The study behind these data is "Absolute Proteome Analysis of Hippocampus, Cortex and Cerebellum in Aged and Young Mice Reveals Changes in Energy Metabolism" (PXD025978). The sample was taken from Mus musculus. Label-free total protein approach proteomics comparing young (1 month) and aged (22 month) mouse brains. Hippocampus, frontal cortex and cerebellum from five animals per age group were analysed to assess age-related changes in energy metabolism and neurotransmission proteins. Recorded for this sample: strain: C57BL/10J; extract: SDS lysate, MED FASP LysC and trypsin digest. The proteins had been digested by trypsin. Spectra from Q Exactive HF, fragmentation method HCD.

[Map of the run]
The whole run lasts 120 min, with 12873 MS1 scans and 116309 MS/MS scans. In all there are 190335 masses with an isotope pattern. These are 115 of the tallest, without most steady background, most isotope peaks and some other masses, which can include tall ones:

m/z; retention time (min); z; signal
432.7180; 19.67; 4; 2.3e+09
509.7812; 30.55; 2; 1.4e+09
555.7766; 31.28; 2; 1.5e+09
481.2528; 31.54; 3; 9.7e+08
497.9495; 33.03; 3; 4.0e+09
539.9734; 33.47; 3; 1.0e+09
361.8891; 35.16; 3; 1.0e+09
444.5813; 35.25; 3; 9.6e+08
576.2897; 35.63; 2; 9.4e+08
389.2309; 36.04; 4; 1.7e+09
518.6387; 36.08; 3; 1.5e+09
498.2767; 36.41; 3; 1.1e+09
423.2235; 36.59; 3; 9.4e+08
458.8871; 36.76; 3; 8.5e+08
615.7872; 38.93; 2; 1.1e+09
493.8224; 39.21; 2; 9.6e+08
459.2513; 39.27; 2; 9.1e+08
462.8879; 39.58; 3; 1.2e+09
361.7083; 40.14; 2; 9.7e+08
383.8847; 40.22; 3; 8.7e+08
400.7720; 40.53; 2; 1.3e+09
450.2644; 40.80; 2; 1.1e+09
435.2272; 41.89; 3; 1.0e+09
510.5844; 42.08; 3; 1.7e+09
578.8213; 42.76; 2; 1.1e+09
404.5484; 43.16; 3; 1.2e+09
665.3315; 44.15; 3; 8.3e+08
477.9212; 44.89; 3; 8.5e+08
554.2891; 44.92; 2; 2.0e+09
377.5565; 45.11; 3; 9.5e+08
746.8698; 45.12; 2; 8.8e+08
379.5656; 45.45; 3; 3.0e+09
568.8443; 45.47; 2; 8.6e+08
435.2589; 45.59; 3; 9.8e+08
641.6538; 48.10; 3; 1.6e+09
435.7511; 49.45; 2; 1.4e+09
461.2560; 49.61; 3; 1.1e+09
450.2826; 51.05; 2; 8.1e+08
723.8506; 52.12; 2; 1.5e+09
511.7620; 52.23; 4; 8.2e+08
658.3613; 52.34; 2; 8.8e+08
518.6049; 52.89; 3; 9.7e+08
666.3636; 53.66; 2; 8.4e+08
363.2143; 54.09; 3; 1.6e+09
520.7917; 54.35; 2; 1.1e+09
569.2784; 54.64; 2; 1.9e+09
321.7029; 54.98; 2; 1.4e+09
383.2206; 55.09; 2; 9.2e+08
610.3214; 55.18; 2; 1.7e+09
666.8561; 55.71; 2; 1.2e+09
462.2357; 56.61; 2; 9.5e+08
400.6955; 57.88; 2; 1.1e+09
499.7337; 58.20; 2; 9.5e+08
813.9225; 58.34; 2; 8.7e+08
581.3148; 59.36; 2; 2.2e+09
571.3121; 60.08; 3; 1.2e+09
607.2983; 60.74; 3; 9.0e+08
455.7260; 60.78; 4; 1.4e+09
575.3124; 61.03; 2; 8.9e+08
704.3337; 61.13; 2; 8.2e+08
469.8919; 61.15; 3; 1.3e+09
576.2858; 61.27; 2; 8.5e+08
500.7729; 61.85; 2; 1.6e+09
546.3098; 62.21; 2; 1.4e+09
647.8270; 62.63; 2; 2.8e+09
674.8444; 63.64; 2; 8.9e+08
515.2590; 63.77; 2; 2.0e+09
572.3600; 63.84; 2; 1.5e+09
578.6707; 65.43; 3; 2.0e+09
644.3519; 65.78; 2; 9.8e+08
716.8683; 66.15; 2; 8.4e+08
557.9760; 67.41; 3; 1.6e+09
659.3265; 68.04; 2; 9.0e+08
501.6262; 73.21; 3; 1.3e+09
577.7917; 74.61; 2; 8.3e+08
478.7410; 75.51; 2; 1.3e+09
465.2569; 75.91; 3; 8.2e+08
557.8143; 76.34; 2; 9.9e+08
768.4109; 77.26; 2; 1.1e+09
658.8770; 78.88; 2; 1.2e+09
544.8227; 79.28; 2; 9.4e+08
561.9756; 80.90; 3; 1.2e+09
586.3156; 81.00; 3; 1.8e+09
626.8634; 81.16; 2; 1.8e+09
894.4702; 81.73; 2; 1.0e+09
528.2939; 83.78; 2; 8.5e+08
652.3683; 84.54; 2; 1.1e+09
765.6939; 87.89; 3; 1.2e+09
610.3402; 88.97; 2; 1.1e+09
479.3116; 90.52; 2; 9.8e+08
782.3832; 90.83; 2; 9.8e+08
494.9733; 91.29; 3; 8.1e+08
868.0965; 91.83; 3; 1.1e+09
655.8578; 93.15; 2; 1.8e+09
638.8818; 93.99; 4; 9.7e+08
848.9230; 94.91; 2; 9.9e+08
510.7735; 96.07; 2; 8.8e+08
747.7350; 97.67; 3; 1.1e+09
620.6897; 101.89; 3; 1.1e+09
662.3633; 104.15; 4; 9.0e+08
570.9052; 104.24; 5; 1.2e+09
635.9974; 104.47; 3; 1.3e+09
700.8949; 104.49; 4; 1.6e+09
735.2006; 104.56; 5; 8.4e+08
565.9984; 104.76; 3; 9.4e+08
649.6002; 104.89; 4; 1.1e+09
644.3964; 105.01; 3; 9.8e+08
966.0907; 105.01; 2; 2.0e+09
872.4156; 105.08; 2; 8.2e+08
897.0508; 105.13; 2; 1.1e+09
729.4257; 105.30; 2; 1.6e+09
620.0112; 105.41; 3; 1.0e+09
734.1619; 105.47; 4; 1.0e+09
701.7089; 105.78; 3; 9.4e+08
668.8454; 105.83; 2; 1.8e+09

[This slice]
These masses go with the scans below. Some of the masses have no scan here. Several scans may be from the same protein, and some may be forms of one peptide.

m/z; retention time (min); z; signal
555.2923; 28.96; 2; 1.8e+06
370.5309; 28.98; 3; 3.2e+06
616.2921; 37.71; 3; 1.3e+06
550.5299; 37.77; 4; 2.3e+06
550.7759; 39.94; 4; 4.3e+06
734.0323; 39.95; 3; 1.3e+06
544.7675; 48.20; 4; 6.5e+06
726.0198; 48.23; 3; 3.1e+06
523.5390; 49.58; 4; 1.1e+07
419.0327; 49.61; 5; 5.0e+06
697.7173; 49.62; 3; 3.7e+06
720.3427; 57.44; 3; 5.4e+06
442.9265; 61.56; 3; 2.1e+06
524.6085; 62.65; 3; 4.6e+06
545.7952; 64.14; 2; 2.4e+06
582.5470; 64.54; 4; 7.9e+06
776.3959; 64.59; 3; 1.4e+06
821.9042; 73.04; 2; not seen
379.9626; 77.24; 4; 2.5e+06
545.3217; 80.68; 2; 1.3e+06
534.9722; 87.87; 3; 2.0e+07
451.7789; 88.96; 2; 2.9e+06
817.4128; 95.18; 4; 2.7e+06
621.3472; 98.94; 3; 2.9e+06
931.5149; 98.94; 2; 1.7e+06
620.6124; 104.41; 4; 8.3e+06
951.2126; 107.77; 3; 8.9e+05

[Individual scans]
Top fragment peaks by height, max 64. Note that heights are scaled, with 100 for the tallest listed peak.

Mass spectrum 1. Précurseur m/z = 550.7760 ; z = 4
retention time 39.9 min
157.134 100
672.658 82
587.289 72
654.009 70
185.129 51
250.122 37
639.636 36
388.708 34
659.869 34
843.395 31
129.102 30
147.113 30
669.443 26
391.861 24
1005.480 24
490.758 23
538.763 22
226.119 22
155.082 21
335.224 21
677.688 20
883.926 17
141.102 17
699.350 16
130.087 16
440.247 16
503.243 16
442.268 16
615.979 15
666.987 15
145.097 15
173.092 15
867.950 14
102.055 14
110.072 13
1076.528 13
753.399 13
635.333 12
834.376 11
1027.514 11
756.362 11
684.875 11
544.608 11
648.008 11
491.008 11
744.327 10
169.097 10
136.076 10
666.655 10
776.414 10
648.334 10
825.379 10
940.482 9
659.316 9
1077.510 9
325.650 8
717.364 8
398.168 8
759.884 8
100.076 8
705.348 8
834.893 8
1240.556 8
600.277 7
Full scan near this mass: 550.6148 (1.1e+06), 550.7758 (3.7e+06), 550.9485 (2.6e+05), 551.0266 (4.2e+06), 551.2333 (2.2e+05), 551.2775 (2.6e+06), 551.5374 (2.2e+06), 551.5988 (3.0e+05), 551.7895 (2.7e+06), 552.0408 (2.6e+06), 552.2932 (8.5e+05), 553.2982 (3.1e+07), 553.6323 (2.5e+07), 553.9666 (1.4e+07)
Interpretation: ALVARQEN[Deamidated]GSPAGGDARGLECK - probable
Source protein: Acyl-CoA:lysophosphatidylglycerol acyltransferase 1 (Lpgat1, Q91YX5)
Interpreted peaks:
157.134  a2
672.658  y20^3
587.289  y12^2
185.129  b2
250.122  y2
639.636  y19^3
388.708  y7^2
129.102  y1-H2O
147.113  y1
391.861  y12^3
1005.480  y10
538.763  y11^2
226.119  int. PAG
141.102  int. PA-CO
130.087  y1-NH3
503.243  y10^2
102.055  imm(E)
1027.514  b10
169.097  int. PA
776.414  y7
940.482  b9
659.316  y14^2
398.168  int. PAGGD

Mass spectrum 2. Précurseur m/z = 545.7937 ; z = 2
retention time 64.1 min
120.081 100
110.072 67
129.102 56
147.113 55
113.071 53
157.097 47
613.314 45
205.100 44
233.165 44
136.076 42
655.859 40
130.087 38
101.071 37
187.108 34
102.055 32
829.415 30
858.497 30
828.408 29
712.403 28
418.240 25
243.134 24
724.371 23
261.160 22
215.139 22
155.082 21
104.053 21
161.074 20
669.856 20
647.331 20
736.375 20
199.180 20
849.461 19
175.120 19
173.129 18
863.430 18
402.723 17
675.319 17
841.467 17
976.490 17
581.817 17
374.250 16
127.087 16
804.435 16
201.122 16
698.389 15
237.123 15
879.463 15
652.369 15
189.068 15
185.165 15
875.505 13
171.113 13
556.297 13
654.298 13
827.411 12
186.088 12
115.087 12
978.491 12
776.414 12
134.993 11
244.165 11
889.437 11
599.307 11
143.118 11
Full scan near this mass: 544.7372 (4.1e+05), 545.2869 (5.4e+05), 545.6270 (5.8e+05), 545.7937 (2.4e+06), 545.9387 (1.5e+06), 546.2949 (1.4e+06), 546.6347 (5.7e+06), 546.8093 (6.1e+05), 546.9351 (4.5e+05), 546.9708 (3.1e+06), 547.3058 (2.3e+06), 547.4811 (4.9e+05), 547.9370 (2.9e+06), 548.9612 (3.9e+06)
Interpretation: TMQELELVK - possible
Source protein: GRIP and coiled-coil domain-containing protein 2 (Gcc2, Q8CHG3), if the peptide is right
Interpreted peaks:
129.102  y1-H2O
147.113  y1
205.100  a2
130.087  y1-NH3
101.071  imm(Q)
102.055  imm(E)
858.497  y7
104.053  imm(M)
841.467  y7-NH3
827.411  b7-H2O

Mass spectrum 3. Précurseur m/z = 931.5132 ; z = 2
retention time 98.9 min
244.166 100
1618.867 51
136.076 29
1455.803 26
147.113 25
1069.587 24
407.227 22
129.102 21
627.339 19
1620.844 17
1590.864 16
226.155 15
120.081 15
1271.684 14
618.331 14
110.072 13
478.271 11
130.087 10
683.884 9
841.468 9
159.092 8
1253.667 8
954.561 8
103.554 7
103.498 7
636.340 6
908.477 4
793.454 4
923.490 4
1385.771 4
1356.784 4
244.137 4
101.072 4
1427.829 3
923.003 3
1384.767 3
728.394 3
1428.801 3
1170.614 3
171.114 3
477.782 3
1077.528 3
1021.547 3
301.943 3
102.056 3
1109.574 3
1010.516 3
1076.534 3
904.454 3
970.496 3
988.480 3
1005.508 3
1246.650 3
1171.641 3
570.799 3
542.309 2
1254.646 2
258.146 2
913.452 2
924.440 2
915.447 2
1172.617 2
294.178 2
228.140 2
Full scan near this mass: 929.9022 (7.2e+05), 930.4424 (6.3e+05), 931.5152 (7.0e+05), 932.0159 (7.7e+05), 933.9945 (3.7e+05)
Interpretation: SRGLQWIIDTTIAYPK - confident
Source protein: Acyl-CoA:lysophosphatidylglycerol acyltransferase 1 (Lpgat1, Q91YX5)
Interpreted peaks:
244.166  y2
1618.867  b14
136.076  imm(Y)
1455.803  b13
147.113  y1
1069.587  b9
407.227  y3
129.102  y1-H2O
627.339  b11-H2O^2
1590.864  a14
226.155  y2-H2O
1271.684  b11
478.271  y4
130.087  y1-NH3
683.884  b12-H2O^2
841.468  b7
159.092  imm(W)
1253.667  b11-H2O
954.561  b8
636.340  b11^2
908.477  y8
793.454  y7
1385.771  b12+i
244.137  b2
101.072  imm(Q)
923.003  prec-NH3^2
1384.767  b12
728.394  b6
1170.614  b10
171.114  int. GL
477.782  b8^2
1021.547  y9
542.309  b5
1254.646  b11-NH3

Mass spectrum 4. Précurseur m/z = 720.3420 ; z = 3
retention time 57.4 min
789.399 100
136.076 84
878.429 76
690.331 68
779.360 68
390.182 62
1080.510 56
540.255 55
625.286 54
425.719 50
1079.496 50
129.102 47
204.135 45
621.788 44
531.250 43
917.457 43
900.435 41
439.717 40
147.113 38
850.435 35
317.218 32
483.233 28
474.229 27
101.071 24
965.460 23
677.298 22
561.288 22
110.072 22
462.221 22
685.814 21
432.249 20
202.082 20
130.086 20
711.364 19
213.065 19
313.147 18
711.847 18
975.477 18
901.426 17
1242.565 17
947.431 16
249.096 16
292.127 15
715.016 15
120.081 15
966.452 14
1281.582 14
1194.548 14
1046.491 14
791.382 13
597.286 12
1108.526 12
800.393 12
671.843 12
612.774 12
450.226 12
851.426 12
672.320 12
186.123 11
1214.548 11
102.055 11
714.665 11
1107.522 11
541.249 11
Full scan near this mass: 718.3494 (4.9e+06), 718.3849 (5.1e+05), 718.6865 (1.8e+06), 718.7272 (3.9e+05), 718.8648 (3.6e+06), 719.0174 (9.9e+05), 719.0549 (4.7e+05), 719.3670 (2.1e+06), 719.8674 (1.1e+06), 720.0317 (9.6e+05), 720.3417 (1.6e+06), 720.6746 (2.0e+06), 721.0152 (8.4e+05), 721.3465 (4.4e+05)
Interpretation: [Gln->pyro-Glu]-QHGRYPGVSNYQVEEDIGK - confident
Source protein: NEDD8-activating enzyme E1 regulatory subunit (Nae1, Q8VBW6)
Interpreted peaks:
789.399  y7
136.076  imm(Y)
878.429  b8
690.331  y6
779.360  b7
390.182  b7^2
1080.510  y9
540.255  b10^2
625.286  b5
1079.496  b10
129.102  y1-H2O
204.135  y2
621.788  b11^2
531.250  b10-H2O^2
917.457  y8
900.435  y8-NH3
439.717  b8^2
147.113  y1
850.435  a8
317.218  y3
483.233  b9^2
474.229  b9-H2O^2
101.071  imm(Q)
965.460  b9
677.298  b12-NH3^2
561.288  y5
110.072  imm(H)
462.221  b4
685.814  b12^2
432.249  y4
202.082  int. SN
130.086  y1-NH3
313.147  b5^2
1242.565  b11
249.096  b2
292.127  int. YQ
597.286  a5
612.774  b11-H2O^2
450.226  y8-H2O^2
672.320  y6-H2O
186.123  y2-H2O
102.055  imm(E)
714.665  prec-NH3^3

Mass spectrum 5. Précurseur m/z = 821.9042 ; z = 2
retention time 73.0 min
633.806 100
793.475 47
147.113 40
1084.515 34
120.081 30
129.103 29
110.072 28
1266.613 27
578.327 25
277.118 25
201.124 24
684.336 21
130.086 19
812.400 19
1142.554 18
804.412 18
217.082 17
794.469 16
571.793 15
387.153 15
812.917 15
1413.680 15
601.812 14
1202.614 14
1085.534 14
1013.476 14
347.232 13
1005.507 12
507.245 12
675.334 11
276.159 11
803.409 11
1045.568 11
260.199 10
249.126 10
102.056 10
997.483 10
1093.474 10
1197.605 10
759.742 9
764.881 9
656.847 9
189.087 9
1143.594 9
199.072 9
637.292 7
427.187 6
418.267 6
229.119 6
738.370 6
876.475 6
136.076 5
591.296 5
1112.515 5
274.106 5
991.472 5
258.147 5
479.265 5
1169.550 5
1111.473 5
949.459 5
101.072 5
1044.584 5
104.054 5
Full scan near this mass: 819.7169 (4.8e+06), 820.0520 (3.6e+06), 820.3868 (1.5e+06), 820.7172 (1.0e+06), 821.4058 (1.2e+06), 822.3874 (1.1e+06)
Interpretation: EVSELSETFISGSEK selected as M+1 - confident
Source protein: GRIP and coiled-coil domain-containing protein 2 (Gcc2, Q8CHG3)
Interpreted peaks:
147.113  y1
1084.515  y10
120.081  imm(F)
129.103  y1-H2O
201.124  a2
130.086  y1-NH3
812.400  prec-H2O^2
1413.680  y13
507.245  y5
276.159  y2
102.056  a1
997.483  y9
1197.605  y11
427.187  b4-H2O
229.119  b2
274.106  int. GSE
258.147  y2-H2O

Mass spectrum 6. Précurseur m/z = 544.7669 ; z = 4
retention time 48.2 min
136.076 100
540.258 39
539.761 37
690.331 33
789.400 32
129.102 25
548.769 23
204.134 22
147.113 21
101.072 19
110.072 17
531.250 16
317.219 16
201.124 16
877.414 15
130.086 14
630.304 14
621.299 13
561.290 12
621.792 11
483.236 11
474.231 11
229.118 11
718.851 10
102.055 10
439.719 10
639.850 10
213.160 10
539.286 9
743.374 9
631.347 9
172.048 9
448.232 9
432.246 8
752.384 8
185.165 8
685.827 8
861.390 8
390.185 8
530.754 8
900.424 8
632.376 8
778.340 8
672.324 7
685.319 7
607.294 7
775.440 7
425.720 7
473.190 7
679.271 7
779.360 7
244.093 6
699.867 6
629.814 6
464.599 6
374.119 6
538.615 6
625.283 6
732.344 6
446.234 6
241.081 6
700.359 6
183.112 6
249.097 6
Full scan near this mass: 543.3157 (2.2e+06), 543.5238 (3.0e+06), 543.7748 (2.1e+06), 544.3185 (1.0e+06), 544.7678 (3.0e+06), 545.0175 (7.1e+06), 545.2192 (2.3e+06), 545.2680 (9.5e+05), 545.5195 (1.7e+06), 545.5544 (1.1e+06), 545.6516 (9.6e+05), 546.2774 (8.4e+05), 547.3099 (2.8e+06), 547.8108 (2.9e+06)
Relative to scan 4, the neutral mass is about 17.03 Da heavier. Shared peaks include that scan's y1, y2, y3, y4, y5, y6 and y7. Moved by the same mass, divided by the ion's charge: that scan's b8^2 to 448.232, b10^2 to 548.769, b11^2 to 630.304.
Interpretation: QHGRYPGVSNYQVEEDIGK - confident
Source protein: NEDD8-activating enzyme E1 regulatory subunit (Nae1, Q8VBW6)
Interpreted peaks:
136.076  imm(Y)
540.258  b10-H2O^2+i
539.761  b10-H2O^2
690.331  y6
789.400  y7
129.102  y1-H2O
548.769  b10^2
204.134  y2
147.113  y1
101.072  a1
110.072  imm(H)
317.219  y3
201.124  int. VE-CO
130.086  y1-NH3
630.304  b11^2
621.299  b11-H2O^2
561.290  y5
621.792  b11-NH3^2
483.236  b9-NH3^2
229.118  int. VE
102.055  imm(E)
439.719  b8-NH3^2
448.232  b8^2
432.246  y4
390.185  b7-NH3^2
672.324  y6-H2O
685.319  b12-H2O^2
473.190  int. VEED
779.360  b7-NH3
374.119  int. EED
625.283  b5-NH3
249.097  b2-NH3

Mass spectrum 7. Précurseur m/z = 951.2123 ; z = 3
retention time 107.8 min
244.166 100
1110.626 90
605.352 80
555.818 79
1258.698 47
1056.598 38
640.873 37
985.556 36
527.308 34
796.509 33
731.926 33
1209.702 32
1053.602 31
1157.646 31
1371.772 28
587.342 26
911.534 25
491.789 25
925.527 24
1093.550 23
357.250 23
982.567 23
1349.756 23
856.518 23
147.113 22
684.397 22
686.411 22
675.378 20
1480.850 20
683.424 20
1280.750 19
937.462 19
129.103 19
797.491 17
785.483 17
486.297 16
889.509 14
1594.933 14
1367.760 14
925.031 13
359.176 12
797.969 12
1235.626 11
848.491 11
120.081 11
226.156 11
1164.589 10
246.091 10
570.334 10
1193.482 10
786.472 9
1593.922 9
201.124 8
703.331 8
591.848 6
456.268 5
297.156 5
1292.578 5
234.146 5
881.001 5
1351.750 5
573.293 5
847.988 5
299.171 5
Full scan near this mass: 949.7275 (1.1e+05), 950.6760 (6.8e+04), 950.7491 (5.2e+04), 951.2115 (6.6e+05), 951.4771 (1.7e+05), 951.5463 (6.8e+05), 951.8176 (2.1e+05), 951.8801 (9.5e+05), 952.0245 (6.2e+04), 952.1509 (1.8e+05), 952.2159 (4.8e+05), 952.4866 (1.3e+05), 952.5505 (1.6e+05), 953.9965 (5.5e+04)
Interpretation: no peptide assigned

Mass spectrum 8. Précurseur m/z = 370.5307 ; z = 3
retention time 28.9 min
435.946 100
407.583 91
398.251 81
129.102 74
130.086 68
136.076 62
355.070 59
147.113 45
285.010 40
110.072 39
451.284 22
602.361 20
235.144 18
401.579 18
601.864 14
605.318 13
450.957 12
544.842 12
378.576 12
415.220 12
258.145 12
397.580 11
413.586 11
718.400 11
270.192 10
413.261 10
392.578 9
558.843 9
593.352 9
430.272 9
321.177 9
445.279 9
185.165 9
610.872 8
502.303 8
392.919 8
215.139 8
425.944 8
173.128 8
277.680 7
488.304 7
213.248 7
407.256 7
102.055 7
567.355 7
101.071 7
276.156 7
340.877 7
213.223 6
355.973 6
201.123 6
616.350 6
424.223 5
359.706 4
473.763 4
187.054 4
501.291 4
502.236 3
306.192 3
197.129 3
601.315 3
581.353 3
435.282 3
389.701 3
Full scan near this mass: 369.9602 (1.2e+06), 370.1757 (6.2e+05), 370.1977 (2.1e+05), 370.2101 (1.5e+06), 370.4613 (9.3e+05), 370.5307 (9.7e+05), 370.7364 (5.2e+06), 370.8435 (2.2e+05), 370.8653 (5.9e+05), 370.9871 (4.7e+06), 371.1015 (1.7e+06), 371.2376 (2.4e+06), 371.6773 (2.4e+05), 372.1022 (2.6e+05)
Interpretation: YVEIARQCK - confident
Source protein: Serine/threonine-protein phosphatase 6 catalytic subunit (Ppp6c, Q9CQR6)
Interpreted peaks:
129.102  y1-H2O
130.086  y1-NH3
136.076  imm(Y)
147.113  y1
235.144  a2
605.318  y5
415.220  y7-H2O^2
718.400  y6
102.055  imm(E)
101.071  imm(Q)
424.223  y7^2
359.706  y6^2
473.763  y8^2

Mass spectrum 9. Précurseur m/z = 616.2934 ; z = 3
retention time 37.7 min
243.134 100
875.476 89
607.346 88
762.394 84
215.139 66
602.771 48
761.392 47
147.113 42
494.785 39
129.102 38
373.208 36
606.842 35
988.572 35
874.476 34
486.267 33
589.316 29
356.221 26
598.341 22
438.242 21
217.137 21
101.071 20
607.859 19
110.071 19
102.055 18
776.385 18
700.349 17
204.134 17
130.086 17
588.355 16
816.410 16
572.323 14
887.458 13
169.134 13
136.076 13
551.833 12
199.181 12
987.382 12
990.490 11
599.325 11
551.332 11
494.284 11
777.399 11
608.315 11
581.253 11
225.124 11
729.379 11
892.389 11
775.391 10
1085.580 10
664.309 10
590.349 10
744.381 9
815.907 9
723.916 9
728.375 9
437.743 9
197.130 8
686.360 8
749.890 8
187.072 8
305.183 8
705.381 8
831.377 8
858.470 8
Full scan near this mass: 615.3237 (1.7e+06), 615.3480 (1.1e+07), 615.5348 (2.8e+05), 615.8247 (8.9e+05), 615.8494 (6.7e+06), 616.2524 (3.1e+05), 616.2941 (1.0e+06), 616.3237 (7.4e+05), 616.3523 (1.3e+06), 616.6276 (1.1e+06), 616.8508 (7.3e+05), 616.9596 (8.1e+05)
Interpretation: ENRVTQCEASENIPEK - probable
Source protein: GRIP and coiled-coil domain-containing protein 2 (Gcc2, Q8CHG3)
Interpreted peaks:
147.113  y1
129.102  y1-H2O
373.208  y3
101.071  imm(Q)
102.055  a1
130.086  y1-NH3
816.410  y7
729.379  y6
728.375  b6
831.377  b7

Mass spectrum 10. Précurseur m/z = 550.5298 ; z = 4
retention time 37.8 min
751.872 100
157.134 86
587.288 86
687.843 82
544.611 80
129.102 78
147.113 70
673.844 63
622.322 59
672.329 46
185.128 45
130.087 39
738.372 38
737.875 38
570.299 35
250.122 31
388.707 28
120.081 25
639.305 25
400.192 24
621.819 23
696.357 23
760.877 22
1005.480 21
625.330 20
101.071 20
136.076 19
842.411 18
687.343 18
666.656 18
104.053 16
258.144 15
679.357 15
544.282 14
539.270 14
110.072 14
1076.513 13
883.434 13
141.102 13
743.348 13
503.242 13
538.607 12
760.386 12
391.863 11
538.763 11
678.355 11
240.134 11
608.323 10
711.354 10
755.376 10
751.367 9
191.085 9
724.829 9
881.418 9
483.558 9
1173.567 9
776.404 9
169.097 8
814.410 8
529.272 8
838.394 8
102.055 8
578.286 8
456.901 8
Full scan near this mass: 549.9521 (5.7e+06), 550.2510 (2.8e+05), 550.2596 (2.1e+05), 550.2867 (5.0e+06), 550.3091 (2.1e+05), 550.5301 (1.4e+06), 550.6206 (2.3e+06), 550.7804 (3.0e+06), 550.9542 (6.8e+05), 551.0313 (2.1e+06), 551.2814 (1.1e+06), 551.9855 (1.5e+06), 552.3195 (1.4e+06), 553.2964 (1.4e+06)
Compared with scan 1, this peptide measures about 0.98 Da lighter. Recurring here: scan 1's y2, y7, y7^2, y10, y10^2, y11^2, y12^2 and y12^3. Shifted by that mass, divided by the ion's charge: scan 1's y19^3 to 639.305, y20^3 to 672.329.
Interpretation: ALVARQENGSPAGGDARGLECK - probable
Source protein: Acyl-CoA:lysophosphatidylglycerol acyltransferase 1 (Lpgat1, Q91YX5)
Interpreted peaks:
157.134  a2
587.288  y12^2
129.102  y1-H2O
147.113  y1
672.329  y20^3
185.128  b2
130.087  y1-NH3
250.122  y2
388.707  y7^2
639.305  y19^3
400.192  int. GDAR
1005.480  y10
101.071  imm(Q)
1076.513  y11
503.242  y10^2
391.863  y12^3
538.763  y11^2
1173.567  y12
776.404  y7
102.055  imm(E)
578.286  y12-H2O^2

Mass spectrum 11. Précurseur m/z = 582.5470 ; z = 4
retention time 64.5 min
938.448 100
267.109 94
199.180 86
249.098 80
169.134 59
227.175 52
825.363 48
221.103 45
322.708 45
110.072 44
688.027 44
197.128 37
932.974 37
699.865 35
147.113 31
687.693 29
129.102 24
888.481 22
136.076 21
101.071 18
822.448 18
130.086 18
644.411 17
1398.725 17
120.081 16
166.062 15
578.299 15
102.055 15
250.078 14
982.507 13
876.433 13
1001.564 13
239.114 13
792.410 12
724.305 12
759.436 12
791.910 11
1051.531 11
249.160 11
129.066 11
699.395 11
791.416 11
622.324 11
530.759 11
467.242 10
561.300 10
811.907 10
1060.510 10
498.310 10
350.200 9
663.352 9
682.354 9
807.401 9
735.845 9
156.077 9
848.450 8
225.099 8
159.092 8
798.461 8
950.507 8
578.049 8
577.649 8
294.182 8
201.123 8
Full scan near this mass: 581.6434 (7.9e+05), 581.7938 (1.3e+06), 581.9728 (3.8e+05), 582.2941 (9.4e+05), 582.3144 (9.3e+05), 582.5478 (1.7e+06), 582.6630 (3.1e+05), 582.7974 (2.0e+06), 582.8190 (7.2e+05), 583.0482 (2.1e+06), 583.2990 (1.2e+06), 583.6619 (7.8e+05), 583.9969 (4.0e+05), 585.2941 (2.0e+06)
Interpretation: EHPVIESHPDNALEDLRLDK - confident
Source protein: NEDD8-activating enzyme E1 regulatory subunit (Nae1, Q8VBW6)
Interpreted peaks:
267.109  b2
249.098  b2-H2O
169.134  int. PV-CO
322.708  y5^2
110.072  imm(H)
688.027  y18^3+i
197.128  int. PV
932.974  y16^2
699.865  y12^2
147.113  y1
687.693  y18^3
129.102  y1-H2O
888.481  y7
130.086  y1-NH3
644.411  y5
1398.725  y12
578.299  prec-H2O^4+i
102.055  a1
982.507  y17^2
876.433  y15^2
1001.564  y8
239.114  a2
759.436  y6
622.324  y16^3
811.907  y14^2
225.099  int. SH
578.049  prec-H2O^4

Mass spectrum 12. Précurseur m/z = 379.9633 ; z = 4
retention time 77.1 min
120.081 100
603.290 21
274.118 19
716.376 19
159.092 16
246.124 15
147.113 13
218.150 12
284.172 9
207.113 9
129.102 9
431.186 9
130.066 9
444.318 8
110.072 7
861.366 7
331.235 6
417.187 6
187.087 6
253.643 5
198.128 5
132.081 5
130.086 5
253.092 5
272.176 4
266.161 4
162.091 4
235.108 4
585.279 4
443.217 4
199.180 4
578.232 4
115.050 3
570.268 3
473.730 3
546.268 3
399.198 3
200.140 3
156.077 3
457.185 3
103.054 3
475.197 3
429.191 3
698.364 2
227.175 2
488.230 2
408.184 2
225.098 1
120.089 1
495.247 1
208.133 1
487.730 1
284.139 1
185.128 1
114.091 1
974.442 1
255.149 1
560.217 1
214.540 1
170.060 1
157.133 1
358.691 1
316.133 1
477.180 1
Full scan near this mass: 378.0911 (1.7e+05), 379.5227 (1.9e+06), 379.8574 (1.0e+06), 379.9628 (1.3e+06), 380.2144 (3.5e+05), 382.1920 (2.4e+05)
Interpretation: DHSHTPWIVIIAK - confident
Source protein: NEDD8-activating enzyme E1 regulatory subunit (Nae1, Q8VBW6)
Interpreted peaks:
159.092  imm(W)
147.113  y1
218.150  y2
129.102  y1-H2O
431.186  b7^2
444.318  y4
110.072  imm(H)
861.366  b7
331.235  y3
130.086  y1-NH3
253.092  b2
578.232  b5
200.140  y2-H2O
488.230  b8^2+i
225.098  a2
487.730  b8^2
974.442  b8
560.217  b5-H2O
477.180  b4
Likely co-fragmented peptide: FSWLGFDHK (3+), giving b2 235.108, y2 284.172, y3 399.198, y4 546.268, y5 603.290, y6 716.376

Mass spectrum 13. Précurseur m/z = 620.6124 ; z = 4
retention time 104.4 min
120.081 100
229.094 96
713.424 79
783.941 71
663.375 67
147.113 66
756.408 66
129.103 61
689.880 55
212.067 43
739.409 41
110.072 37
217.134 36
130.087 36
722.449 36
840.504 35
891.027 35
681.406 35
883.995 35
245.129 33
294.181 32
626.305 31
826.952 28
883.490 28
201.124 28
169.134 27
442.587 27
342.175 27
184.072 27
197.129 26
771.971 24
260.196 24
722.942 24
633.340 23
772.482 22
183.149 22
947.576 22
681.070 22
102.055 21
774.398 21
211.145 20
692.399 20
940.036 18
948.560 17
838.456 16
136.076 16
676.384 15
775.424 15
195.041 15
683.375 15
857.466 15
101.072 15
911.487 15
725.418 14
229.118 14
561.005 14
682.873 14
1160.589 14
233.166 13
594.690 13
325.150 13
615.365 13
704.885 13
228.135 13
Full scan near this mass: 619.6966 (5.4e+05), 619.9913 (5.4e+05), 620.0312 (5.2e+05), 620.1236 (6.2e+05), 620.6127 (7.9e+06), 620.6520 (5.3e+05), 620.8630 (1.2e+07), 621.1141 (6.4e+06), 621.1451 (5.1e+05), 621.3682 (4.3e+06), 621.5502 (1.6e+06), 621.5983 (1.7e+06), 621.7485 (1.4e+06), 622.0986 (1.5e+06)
Interpretation: NNLPFLTHVTLPRFGATNIILK - confident
Source protein: Acyl-CoA:lysophosphatidylglycerol acyltransferase 1 (Lpgat1, Q91YX5)
Interpreted peaks:
120.081  imm(F)
229.094  b2
713.424  y19^3
147.113  y1
129.103  y1-H2O
212.067  b2-NH3
110.072  imm(H)
130.087  y1-NH3
722.449  y13^2
840.504  y15^2
891.027  y16^2
681.406  y18^3+i
342.175  b3
771.971  y14^2
260.196  y2
772.482  y7
947.576  y17^2
681.070  y18^3
325.150  b3-NH3
615.365  y11^2

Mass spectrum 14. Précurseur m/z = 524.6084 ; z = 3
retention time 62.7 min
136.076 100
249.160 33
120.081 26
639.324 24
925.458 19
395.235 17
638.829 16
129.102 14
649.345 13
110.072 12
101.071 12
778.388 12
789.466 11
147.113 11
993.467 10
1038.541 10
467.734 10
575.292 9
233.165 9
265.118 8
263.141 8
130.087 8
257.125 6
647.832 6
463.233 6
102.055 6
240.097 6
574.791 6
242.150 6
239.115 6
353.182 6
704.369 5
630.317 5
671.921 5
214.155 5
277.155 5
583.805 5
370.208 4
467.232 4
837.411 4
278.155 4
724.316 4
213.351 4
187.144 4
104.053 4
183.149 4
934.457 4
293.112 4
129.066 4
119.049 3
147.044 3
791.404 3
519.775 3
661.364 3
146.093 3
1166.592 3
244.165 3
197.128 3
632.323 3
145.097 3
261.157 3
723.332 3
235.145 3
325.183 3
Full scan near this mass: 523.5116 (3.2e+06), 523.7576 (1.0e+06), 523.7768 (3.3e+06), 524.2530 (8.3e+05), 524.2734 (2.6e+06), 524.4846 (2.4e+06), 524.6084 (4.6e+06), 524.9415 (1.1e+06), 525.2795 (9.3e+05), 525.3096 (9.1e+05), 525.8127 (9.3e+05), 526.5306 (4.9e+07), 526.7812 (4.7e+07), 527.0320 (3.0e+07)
Interpretation: YLQQIFESQRMK selected as M+1 - confident
Source protein: SWI/SNF-related matrix-associated actin-dependent regulator of chromatin subfamily D member 1 (Smarcd1, Q61466)
Interpreted peaks:
136.076  imm(Y)
249.160  a2
120.081  imm(F)
639.324  y10-NH3^2
925.458  y7
129.102  y1-H2O
649.345  y5
101.071  imm(Q)
778.388  y6
147.113  y1
1038.541  y8
575.292  y9-NH3^2
130.087  y1-NH3
257.125  int. QQ
647.832  y10^2
463.233  y7^2
102.055  imm(E)
242.150  int. LQ
704.369  y11^2
214.155  int. LQ-CO
277.155  b2
583.805  y9^2
370.208  int. LQQ
278.155  y2
104.053  imm(M)
519.775  y8^2
1166.592  y9
632.323  y5-NH3

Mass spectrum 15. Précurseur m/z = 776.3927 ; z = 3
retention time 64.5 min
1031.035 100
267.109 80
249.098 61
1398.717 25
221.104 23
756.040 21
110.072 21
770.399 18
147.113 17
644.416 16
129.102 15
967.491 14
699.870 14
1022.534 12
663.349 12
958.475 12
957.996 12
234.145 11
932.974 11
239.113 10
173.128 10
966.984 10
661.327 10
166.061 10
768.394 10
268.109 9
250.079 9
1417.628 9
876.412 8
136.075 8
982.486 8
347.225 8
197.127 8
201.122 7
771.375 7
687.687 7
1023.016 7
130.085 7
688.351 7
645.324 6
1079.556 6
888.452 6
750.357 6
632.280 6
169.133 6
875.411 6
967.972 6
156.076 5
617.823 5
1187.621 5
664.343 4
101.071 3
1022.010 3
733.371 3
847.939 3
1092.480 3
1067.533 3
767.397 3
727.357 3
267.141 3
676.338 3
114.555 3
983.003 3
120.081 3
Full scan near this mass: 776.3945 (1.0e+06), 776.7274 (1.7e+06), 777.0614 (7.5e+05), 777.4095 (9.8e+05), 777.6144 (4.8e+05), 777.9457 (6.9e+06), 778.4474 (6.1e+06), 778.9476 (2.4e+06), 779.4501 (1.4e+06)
The same neutral mass as scan 11, at another charge and at about the same time. Shared peaks include scan 11's b2, y1, y12, y12^2 and y16^2.
Interpretation: EHPVIESHPDNALEDLRLDK - probable
Source protein: NEDD8-activating enzyme E1 regulatory subunit (Nae1, Q8VBW6)
Interpreted peaks:
1031.035  y18^2
267.109  b2
249.098  b2-H2O
1398.717  y12
110.072  imm(H)
147.113  y1
129.102  y1-H2O
699.870  y12^2
663.349  int. PVIESH
932.974  y16^2
239.113  a2
768.394  y13^2
197.127  int. PV
130.085  y1-NH3
169.133  int. PV-CO
967.972  b17-H2O^2

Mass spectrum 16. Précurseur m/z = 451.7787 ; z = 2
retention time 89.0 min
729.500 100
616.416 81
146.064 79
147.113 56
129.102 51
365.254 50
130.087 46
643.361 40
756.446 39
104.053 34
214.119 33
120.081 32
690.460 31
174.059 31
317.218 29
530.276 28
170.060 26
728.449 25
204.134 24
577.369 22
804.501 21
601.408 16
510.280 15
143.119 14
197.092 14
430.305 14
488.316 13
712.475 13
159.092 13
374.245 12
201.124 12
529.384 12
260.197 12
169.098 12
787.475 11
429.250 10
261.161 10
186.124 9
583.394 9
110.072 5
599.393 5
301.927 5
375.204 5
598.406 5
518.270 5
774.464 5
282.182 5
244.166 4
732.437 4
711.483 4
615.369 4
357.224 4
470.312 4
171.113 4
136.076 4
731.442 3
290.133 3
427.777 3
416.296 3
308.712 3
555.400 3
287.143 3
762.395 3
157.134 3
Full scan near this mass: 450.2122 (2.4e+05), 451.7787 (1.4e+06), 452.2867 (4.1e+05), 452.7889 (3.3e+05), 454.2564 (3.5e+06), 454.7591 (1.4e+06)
Interpretation: [Acetyl]-MLSRLLK - confident
Source protein: Biogenesis of lysosome-related organelles complex 1 subunit 1 (Bloc1s1, O55102)
Interpreted peaks:
729.500  y6
616.416  y5
146.064  a1
147.113  y1
129.102  y1-H2O
365.254  y6^2
130.087  y1-NH3
643.361  b5
756.446  b6
104.053  imm(M)
174.059  b1
530.276  b4
728.449  a6
712.475  y6-NH3
201.124  int. LS
529.384  y4
260.197  y2
599.393  y5-NH3
598.406  y5-H2O
711.483  y6-H2O
615.369  a5
357.224  int. LSR
470.312  int. LSRL
308.712  y5^2
287.143  b2
Likely co-fragmented peptide: VNLFILGK (2+), giving y2 204.134, b2 214.119, y3 317.218, y4 430.305, y5 577.369, y6 690.460, y7 804.501

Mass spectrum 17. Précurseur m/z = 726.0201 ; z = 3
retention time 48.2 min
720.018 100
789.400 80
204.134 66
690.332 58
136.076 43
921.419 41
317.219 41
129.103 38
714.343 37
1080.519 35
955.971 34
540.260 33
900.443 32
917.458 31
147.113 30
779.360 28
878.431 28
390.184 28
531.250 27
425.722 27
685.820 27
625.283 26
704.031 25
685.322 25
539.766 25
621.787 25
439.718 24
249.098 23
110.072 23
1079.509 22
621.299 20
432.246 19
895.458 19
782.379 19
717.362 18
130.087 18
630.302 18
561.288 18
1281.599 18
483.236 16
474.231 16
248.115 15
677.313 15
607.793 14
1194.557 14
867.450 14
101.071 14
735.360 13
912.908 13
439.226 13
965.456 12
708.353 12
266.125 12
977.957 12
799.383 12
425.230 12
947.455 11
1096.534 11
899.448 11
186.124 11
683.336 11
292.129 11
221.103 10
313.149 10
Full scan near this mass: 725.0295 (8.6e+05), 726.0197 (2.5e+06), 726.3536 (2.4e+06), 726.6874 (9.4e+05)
The same neutral mass as scan 6, at another charge and at about the same time. The peaks in common include scan 6's b11^2, y1, y2, y3, y4, y5, y6 and y7.
Interpretation: QHGRYPGVSNYQVEEDIGK - confident
Source protein: NEDD8-activating enzyme E1 regulatory subunit (Nae1, Q8VBW6)
Interpreted peaks:
720.018  prec-H2O^3
789.400  y7
204.134  y2
690.332  y6
136.076  imm(Y)
921.419  b16-H2O^2
317.219  y3
129.103  y1-H2O
1080.519  y9
955.971  y17^2
540.260  b10-NH3^2
917.458  y8
147.113  y1
779.360  b7-NH3
878.431  b8-NH3
390.184  b7-NH3^2
685.820  b12-NH3^2
625.283  b5-NH3
685.322  b12-H2O^2
539.766  b10-H2O^2
621.787  b11-NH3^2
439.718  b8-NH3^2
249.098  b2-NH3
110.072  imm(H)
1079.509  b10-NH3
621.299  b11-H2O^2
432.246  y4
895.458  b8
130.087  y1-NH3
630.302  b11^2
561.288  y5
1281.599  y11
483.236  b9-NH3^2
248.115  b2-H2O
1194.557  y10
101.071  a1
439.226  b8-H2O^2
965.456  b9-NH3
266.125  b2
977.957  b17-H2O^2
799.383  b14-H2O^2
947.455  y17-NH3^2
1096.534  b10
899.448  y8-H2O
186.124  y2-H2O
683.336  y18^3
292.129  int. YQ
313.149  b5-NH3^2

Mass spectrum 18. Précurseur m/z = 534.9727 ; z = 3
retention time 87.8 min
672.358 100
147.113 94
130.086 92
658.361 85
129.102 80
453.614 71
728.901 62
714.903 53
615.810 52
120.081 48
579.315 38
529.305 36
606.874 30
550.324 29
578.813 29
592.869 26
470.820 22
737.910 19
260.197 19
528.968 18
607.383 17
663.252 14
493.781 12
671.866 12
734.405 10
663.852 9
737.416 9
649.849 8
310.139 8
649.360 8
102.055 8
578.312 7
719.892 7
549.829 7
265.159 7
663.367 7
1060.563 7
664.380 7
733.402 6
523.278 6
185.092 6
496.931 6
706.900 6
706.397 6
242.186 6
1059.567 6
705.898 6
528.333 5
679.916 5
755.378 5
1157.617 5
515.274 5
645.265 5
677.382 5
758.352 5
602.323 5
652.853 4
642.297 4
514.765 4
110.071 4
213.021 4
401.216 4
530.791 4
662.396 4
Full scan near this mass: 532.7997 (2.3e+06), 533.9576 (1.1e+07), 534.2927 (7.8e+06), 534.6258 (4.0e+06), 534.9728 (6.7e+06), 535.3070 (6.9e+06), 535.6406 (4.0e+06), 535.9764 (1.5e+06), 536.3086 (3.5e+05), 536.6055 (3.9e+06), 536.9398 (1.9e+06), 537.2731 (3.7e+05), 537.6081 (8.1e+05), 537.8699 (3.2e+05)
Interpretation: EDFRDLIRQGILK - confident
Source protein: NEDD8-activating enzyme E1 regulatory subunit (Nae1, Q8VBW6)
Interpreted peaks:
672.358  b11^2
147.113  y1
130.086  y1-NH3
129.102  y1-H2O
453.614  y11^3
728.901  b12^2
615.810  b10^2
120.081  imm(F)
470.820  y8^2
260.197  y2
528.968  prec-H2O^3
663.852  b11-NH3^2
102.055  a1
719.892  b12-H2O^2
523.278  b8^2
242.186  y2-H2O
528.333  y9^2
679.916  y11^2
645.265  b5-H2O
758.352  b6-H2O
514.765  b8-NH3^2

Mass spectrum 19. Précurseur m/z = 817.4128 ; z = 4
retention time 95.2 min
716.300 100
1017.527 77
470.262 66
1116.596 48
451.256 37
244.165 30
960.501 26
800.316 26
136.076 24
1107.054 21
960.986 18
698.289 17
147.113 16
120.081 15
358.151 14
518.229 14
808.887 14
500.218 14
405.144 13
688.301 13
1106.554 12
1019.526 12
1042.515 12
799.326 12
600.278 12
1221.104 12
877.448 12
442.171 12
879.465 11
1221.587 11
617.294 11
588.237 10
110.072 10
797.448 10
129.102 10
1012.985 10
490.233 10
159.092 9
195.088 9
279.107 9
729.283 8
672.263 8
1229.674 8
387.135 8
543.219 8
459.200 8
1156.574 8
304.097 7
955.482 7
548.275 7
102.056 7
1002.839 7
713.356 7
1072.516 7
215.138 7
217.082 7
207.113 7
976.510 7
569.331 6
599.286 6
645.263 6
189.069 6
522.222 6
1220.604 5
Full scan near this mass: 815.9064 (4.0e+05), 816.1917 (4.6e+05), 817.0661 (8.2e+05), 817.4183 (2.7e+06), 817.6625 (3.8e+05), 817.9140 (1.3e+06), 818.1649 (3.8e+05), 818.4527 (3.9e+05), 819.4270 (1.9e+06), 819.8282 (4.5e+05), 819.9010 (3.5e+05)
Interpretation: no reliable match

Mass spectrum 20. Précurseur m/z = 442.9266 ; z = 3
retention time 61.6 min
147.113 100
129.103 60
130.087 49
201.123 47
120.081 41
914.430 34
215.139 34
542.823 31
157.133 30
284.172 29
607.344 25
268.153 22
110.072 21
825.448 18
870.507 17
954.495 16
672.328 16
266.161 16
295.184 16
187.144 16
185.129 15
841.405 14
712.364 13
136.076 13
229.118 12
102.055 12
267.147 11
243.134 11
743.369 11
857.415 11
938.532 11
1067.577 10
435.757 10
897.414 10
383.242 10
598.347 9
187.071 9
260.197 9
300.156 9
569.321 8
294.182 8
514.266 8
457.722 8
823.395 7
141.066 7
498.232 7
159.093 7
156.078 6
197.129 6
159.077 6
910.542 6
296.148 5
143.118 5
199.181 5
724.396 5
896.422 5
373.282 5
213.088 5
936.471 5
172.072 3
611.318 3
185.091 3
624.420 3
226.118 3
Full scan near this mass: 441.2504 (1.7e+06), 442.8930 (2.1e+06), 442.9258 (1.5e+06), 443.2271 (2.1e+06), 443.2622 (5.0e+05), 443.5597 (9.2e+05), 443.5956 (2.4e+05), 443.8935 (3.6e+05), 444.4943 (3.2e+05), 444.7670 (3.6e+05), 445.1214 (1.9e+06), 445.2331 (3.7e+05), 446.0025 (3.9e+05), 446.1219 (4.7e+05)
Interpretation: LETLPREDLIK - confident
Source protein: GRIP and coiled-coil domain-containing protein 2 (Gcc2, Q8CHG3)
Interpreted peaks:
147.113  y1
129.103  y1-H2O
130.087  y1-NH3
215.139  a2
542.823  y9^2
607.344  y10^2
870.507  y7
954.495  b8
187.144  y3^2
102.055  imm(E)
243.134  b2
1067.577  b9
435.757  y7^2
260.197  y2
514.266  int. REDL
498.232  int. PRED
724.396  int. PREDLI
373.282  y3
936.471  b8-H2O
611.318  int. PREDL
Likely co-fragmented peptide: IADLGNACWVHK (3+), giving b2 185.129, y2 284.172, b3 300.156, y3 383.242, y4 569.321, y5 672.328, y6 743.369, y7 857.415, y8 914.430

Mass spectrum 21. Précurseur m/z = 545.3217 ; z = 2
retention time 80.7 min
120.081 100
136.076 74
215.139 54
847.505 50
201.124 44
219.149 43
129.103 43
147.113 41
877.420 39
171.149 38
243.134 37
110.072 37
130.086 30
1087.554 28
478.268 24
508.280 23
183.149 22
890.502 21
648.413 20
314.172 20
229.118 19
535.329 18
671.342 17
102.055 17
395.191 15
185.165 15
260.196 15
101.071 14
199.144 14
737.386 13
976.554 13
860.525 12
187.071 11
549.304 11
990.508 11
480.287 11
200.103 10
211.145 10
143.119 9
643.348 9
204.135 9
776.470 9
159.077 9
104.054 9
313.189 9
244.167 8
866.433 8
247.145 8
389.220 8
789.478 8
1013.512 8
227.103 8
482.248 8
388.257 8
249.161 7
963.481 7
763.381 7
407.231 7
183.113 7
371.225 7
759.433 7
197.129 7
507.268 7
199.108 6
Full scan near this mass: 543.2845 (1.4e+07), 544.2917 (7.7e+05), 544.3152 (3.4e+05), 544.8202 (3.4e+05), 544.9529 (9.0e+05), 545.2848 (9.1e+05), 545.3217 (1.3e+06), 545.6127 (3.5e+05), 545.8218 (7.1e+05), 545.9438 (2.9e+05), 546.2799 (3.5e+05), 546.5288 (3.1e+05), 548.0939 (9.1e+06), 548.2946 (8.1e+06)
Interpretation: LEAQLFQLK - confident
Source protein: GRIP and coiled-coil domain-containing protein 2 (Gcc2, Q8CHG3)
Interpreted peaks:
120.081  imm(F)
215.139  a2
847.505  y7
129.103  y1-H2O
147.113  y1
243.134  b2
130.086  y1-NH3
648.413  y5
314.172  b3
535.329  y4
102.055  imm(E)
260.196  y2
101.071  imm(Q)
976.554  y8
776.470  y6
313.189  int. AQL
389.220  int. QLF
388.257  y3
371.225  y3-NH3
759.433  y6-NH3

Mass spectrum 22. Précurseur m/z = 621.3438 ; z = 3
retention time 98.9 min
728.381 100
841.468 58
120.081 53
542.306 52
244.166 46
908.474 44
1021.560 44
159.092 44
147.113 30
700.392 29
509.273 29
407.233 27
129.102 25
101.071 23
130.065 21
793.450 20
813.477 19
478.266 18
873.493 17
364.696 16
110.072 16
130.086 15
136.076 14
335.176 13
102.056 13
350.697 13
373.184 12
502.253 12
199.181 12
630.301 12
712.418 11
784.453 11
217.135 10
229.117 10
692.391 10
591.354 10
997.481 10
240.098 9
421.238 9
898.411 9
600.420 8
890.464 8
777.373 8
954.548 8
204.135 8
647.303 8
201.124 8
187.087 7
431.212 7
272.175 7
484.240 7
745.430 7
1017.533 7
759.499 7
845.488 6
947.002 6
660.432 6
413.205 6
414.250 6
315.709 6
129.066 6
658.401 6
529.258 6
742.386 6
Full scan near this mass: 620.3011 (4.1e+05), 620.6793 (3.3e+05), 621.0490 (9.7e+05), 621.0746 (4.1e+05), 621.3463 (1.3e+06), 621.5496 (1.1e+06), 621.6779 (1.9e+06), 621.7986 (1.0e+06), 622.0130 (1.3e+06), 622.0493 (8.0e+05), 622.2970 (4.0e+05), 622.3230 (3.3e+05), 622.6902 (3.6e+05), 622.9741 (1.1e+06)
Same neutral mass as scan 3, in a different charge state and at about the same time. The peaks in common include that scan's b8, y1, y2, y3, y4, y7, y8 and y9.
Interpretation: SRGLQWIIDTTIAYPK - confident
Source protein: Acyl-CoA:lysophosphatidylglycerol acyltransferase 1 (Lpgat1, Q91YX5)
Interpreted peaks:
728.381  b6
841.468  b7
542.306  b5
244.166  y2
908.474  y8
1021.560  y9
159.092  imm(W)
147.113  y1
700.392  a6
407.233  y3
129.102  y1-H2O
101.071  imm(Q)
793.450  y7
813.477  a7
478.266  y4
364.696  b6^2
130.086  y1-NH3
136.076  imm(Y)
229.117  int. ID
692.391  y6
591.354  y5
421.238  b7^2
890.464  y8-H2O
954.548  b8
201.124  int. ID-CO
431.212  int. IDTT
414.250  b4

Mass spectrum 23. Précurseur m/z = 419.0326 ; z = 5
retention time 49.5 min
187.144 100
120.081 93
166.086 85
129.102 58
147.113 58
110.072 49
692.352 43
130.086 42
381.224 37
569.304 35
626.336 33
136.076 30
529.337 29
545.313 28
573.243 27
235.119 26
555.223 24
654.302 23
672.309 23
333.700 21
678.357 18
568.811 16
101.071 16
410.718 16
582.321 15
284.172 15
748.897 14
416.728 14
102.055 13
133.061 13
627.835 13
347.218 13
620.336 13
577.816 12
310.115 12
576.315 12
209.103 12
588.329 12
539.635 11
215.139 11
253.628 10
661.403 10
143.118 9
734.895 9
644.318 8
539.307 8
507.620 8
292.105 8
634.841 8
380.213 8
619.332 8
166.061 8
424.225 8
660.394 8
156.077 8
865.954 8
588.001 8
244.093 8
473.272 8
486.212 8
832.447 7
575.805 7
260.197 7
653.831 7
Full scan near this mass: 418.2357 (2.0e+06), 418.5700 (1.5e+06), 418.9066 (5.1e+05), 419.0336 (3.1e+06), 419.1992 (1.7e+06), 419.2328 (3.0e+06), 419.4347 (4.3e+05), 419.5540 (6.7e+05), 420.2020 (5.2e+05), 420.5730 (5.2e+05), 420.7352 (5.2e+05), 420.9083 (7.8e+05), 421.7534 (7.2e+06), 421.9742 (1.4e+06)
Interpretation: TLDQIRTIERNQEIPHK - confident
Source protein: Serine/threonine-protein phosphatase 6 catalytic subunit (Ppp6c, Q9CQR6)
Interpreted peaks:
187.144  a2
129.102  y1-H2O
147.113  y1
110.072  imm(H)
130.086  y1-NH3
381.224  y3
626.336  y15^3
545.313  y13^3
101.071  imm(Q)
284.172  y2
102.055  imm(E)
215.139  b2
734.895  b12^2
507.620  y12^3
424.225  y7-H2O^2
588.001  y14^3
575.805  y9^2

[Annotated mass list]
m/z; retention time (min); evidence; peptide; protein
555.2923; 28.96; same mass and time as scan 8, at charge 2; YVEIARQCK; Ppp6c
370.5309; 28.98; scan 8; YVEIARQCK; Ppp6c
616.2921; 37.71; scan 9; ENRVTQCEASENIPEK; Gcc2
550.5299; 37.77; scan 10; ALVARQENGSPAGGDARGLECK; Lpgat1
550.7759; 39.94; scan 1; ALVARQEN[Deamidated]GSPAGGDARGLECK; Lpgat1
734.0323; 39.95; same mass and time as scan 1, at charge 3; ALVARQEN[Deamidated]GSPAGGDARGLECK; Lpgat1
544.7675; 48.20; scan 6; QHGRYPGVSNYQVEEDIGK; Nae1
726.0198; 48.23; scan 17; QHGRYPGVSNYQVEEDIGK; Nae1
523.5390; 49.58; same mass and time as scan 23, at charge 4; TLDQIRTIERNQEIPHK; Ppp6c
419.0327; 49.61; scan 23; TLDQIRTIERNQEIPHK; Ppp6c
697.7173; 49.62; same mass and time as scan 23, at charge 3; TLDQIRTIERNQEIPHK; Ppp6c
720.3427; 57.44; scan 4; [Gln->pyro-Glu]-QHGRYPGVSNYQVEEDIGK; Nae1
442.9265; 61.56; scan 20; LETLPREDLIK; Gcc2
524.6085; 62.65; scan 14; YLQQIFESQRMK selected as M+1; Smarcd1
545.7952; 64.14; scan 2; TMQELELVK (only a guess); Gcc2, if the peptide is right
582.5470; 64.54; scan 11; EHPVIESHPDNALEDLRLDK; Nae1
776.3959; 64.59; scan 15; EHPVIESHPDNALEDLRLDK; Nae1
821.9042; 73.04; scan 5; EVSELSETFISGSEK selected as M+1; Gcc2
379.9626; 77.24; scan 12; DHSHTPWIVIIAK; Nae1
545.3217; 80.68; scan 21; LEAQLFQLK; Gcc2
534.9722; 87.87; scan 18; EDFRDLIRQGILK; Nae1
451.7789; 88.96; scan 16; [Acetyl]-MLSRLLK; Bloc1s1
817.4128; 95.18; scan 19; unknown; -
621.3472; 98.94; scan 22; SRGLQWIIDTTIAYPK; Lpgat1
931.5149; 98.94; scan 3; SRGLQWIIDTTIAYPK; Lpgat1
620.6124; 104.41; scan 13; NNLPFLTHVTLPRFGATNIILK; Lpgat1
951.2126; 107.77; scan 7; unknown; -

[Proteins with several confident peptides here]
- Scans 1, 3, 10, 13 and 22: 3 peptides of Acyl-CoA:lysophosphatidylglycerol acyltransferase 1 (Lpgat1, Q91YX5). These scans cover residues 202-261 of its 370 residues.
- Scans 4, 6, 11, 12, 15, 17 and 18: 4 peptides of NEDD8-activating enzyme E1 regulatory subunit (Nae1, Q8VBW6). These scans cover residues 168-187, 208-220, 241-253 and 438-456 of its 534 residues.
- Scans 5, 9, 20 and 21: 4 peptides of GRIP and coiled-coil domain-containing protein 2 (Gcc2, Q8CHG3). These scans cover residues 21-31, 274-289, 431-445 and 1460-1468 of its 1680 residues. Scan 2 may belong here too.
- Scans 8 and 23: 2 peptides of Serine/threonine-protein phosphatase 6 catalytic subunit (Ppp6c, Q9CQR6). These scans cover residues 9-17 and 172-188 of its 305 residues.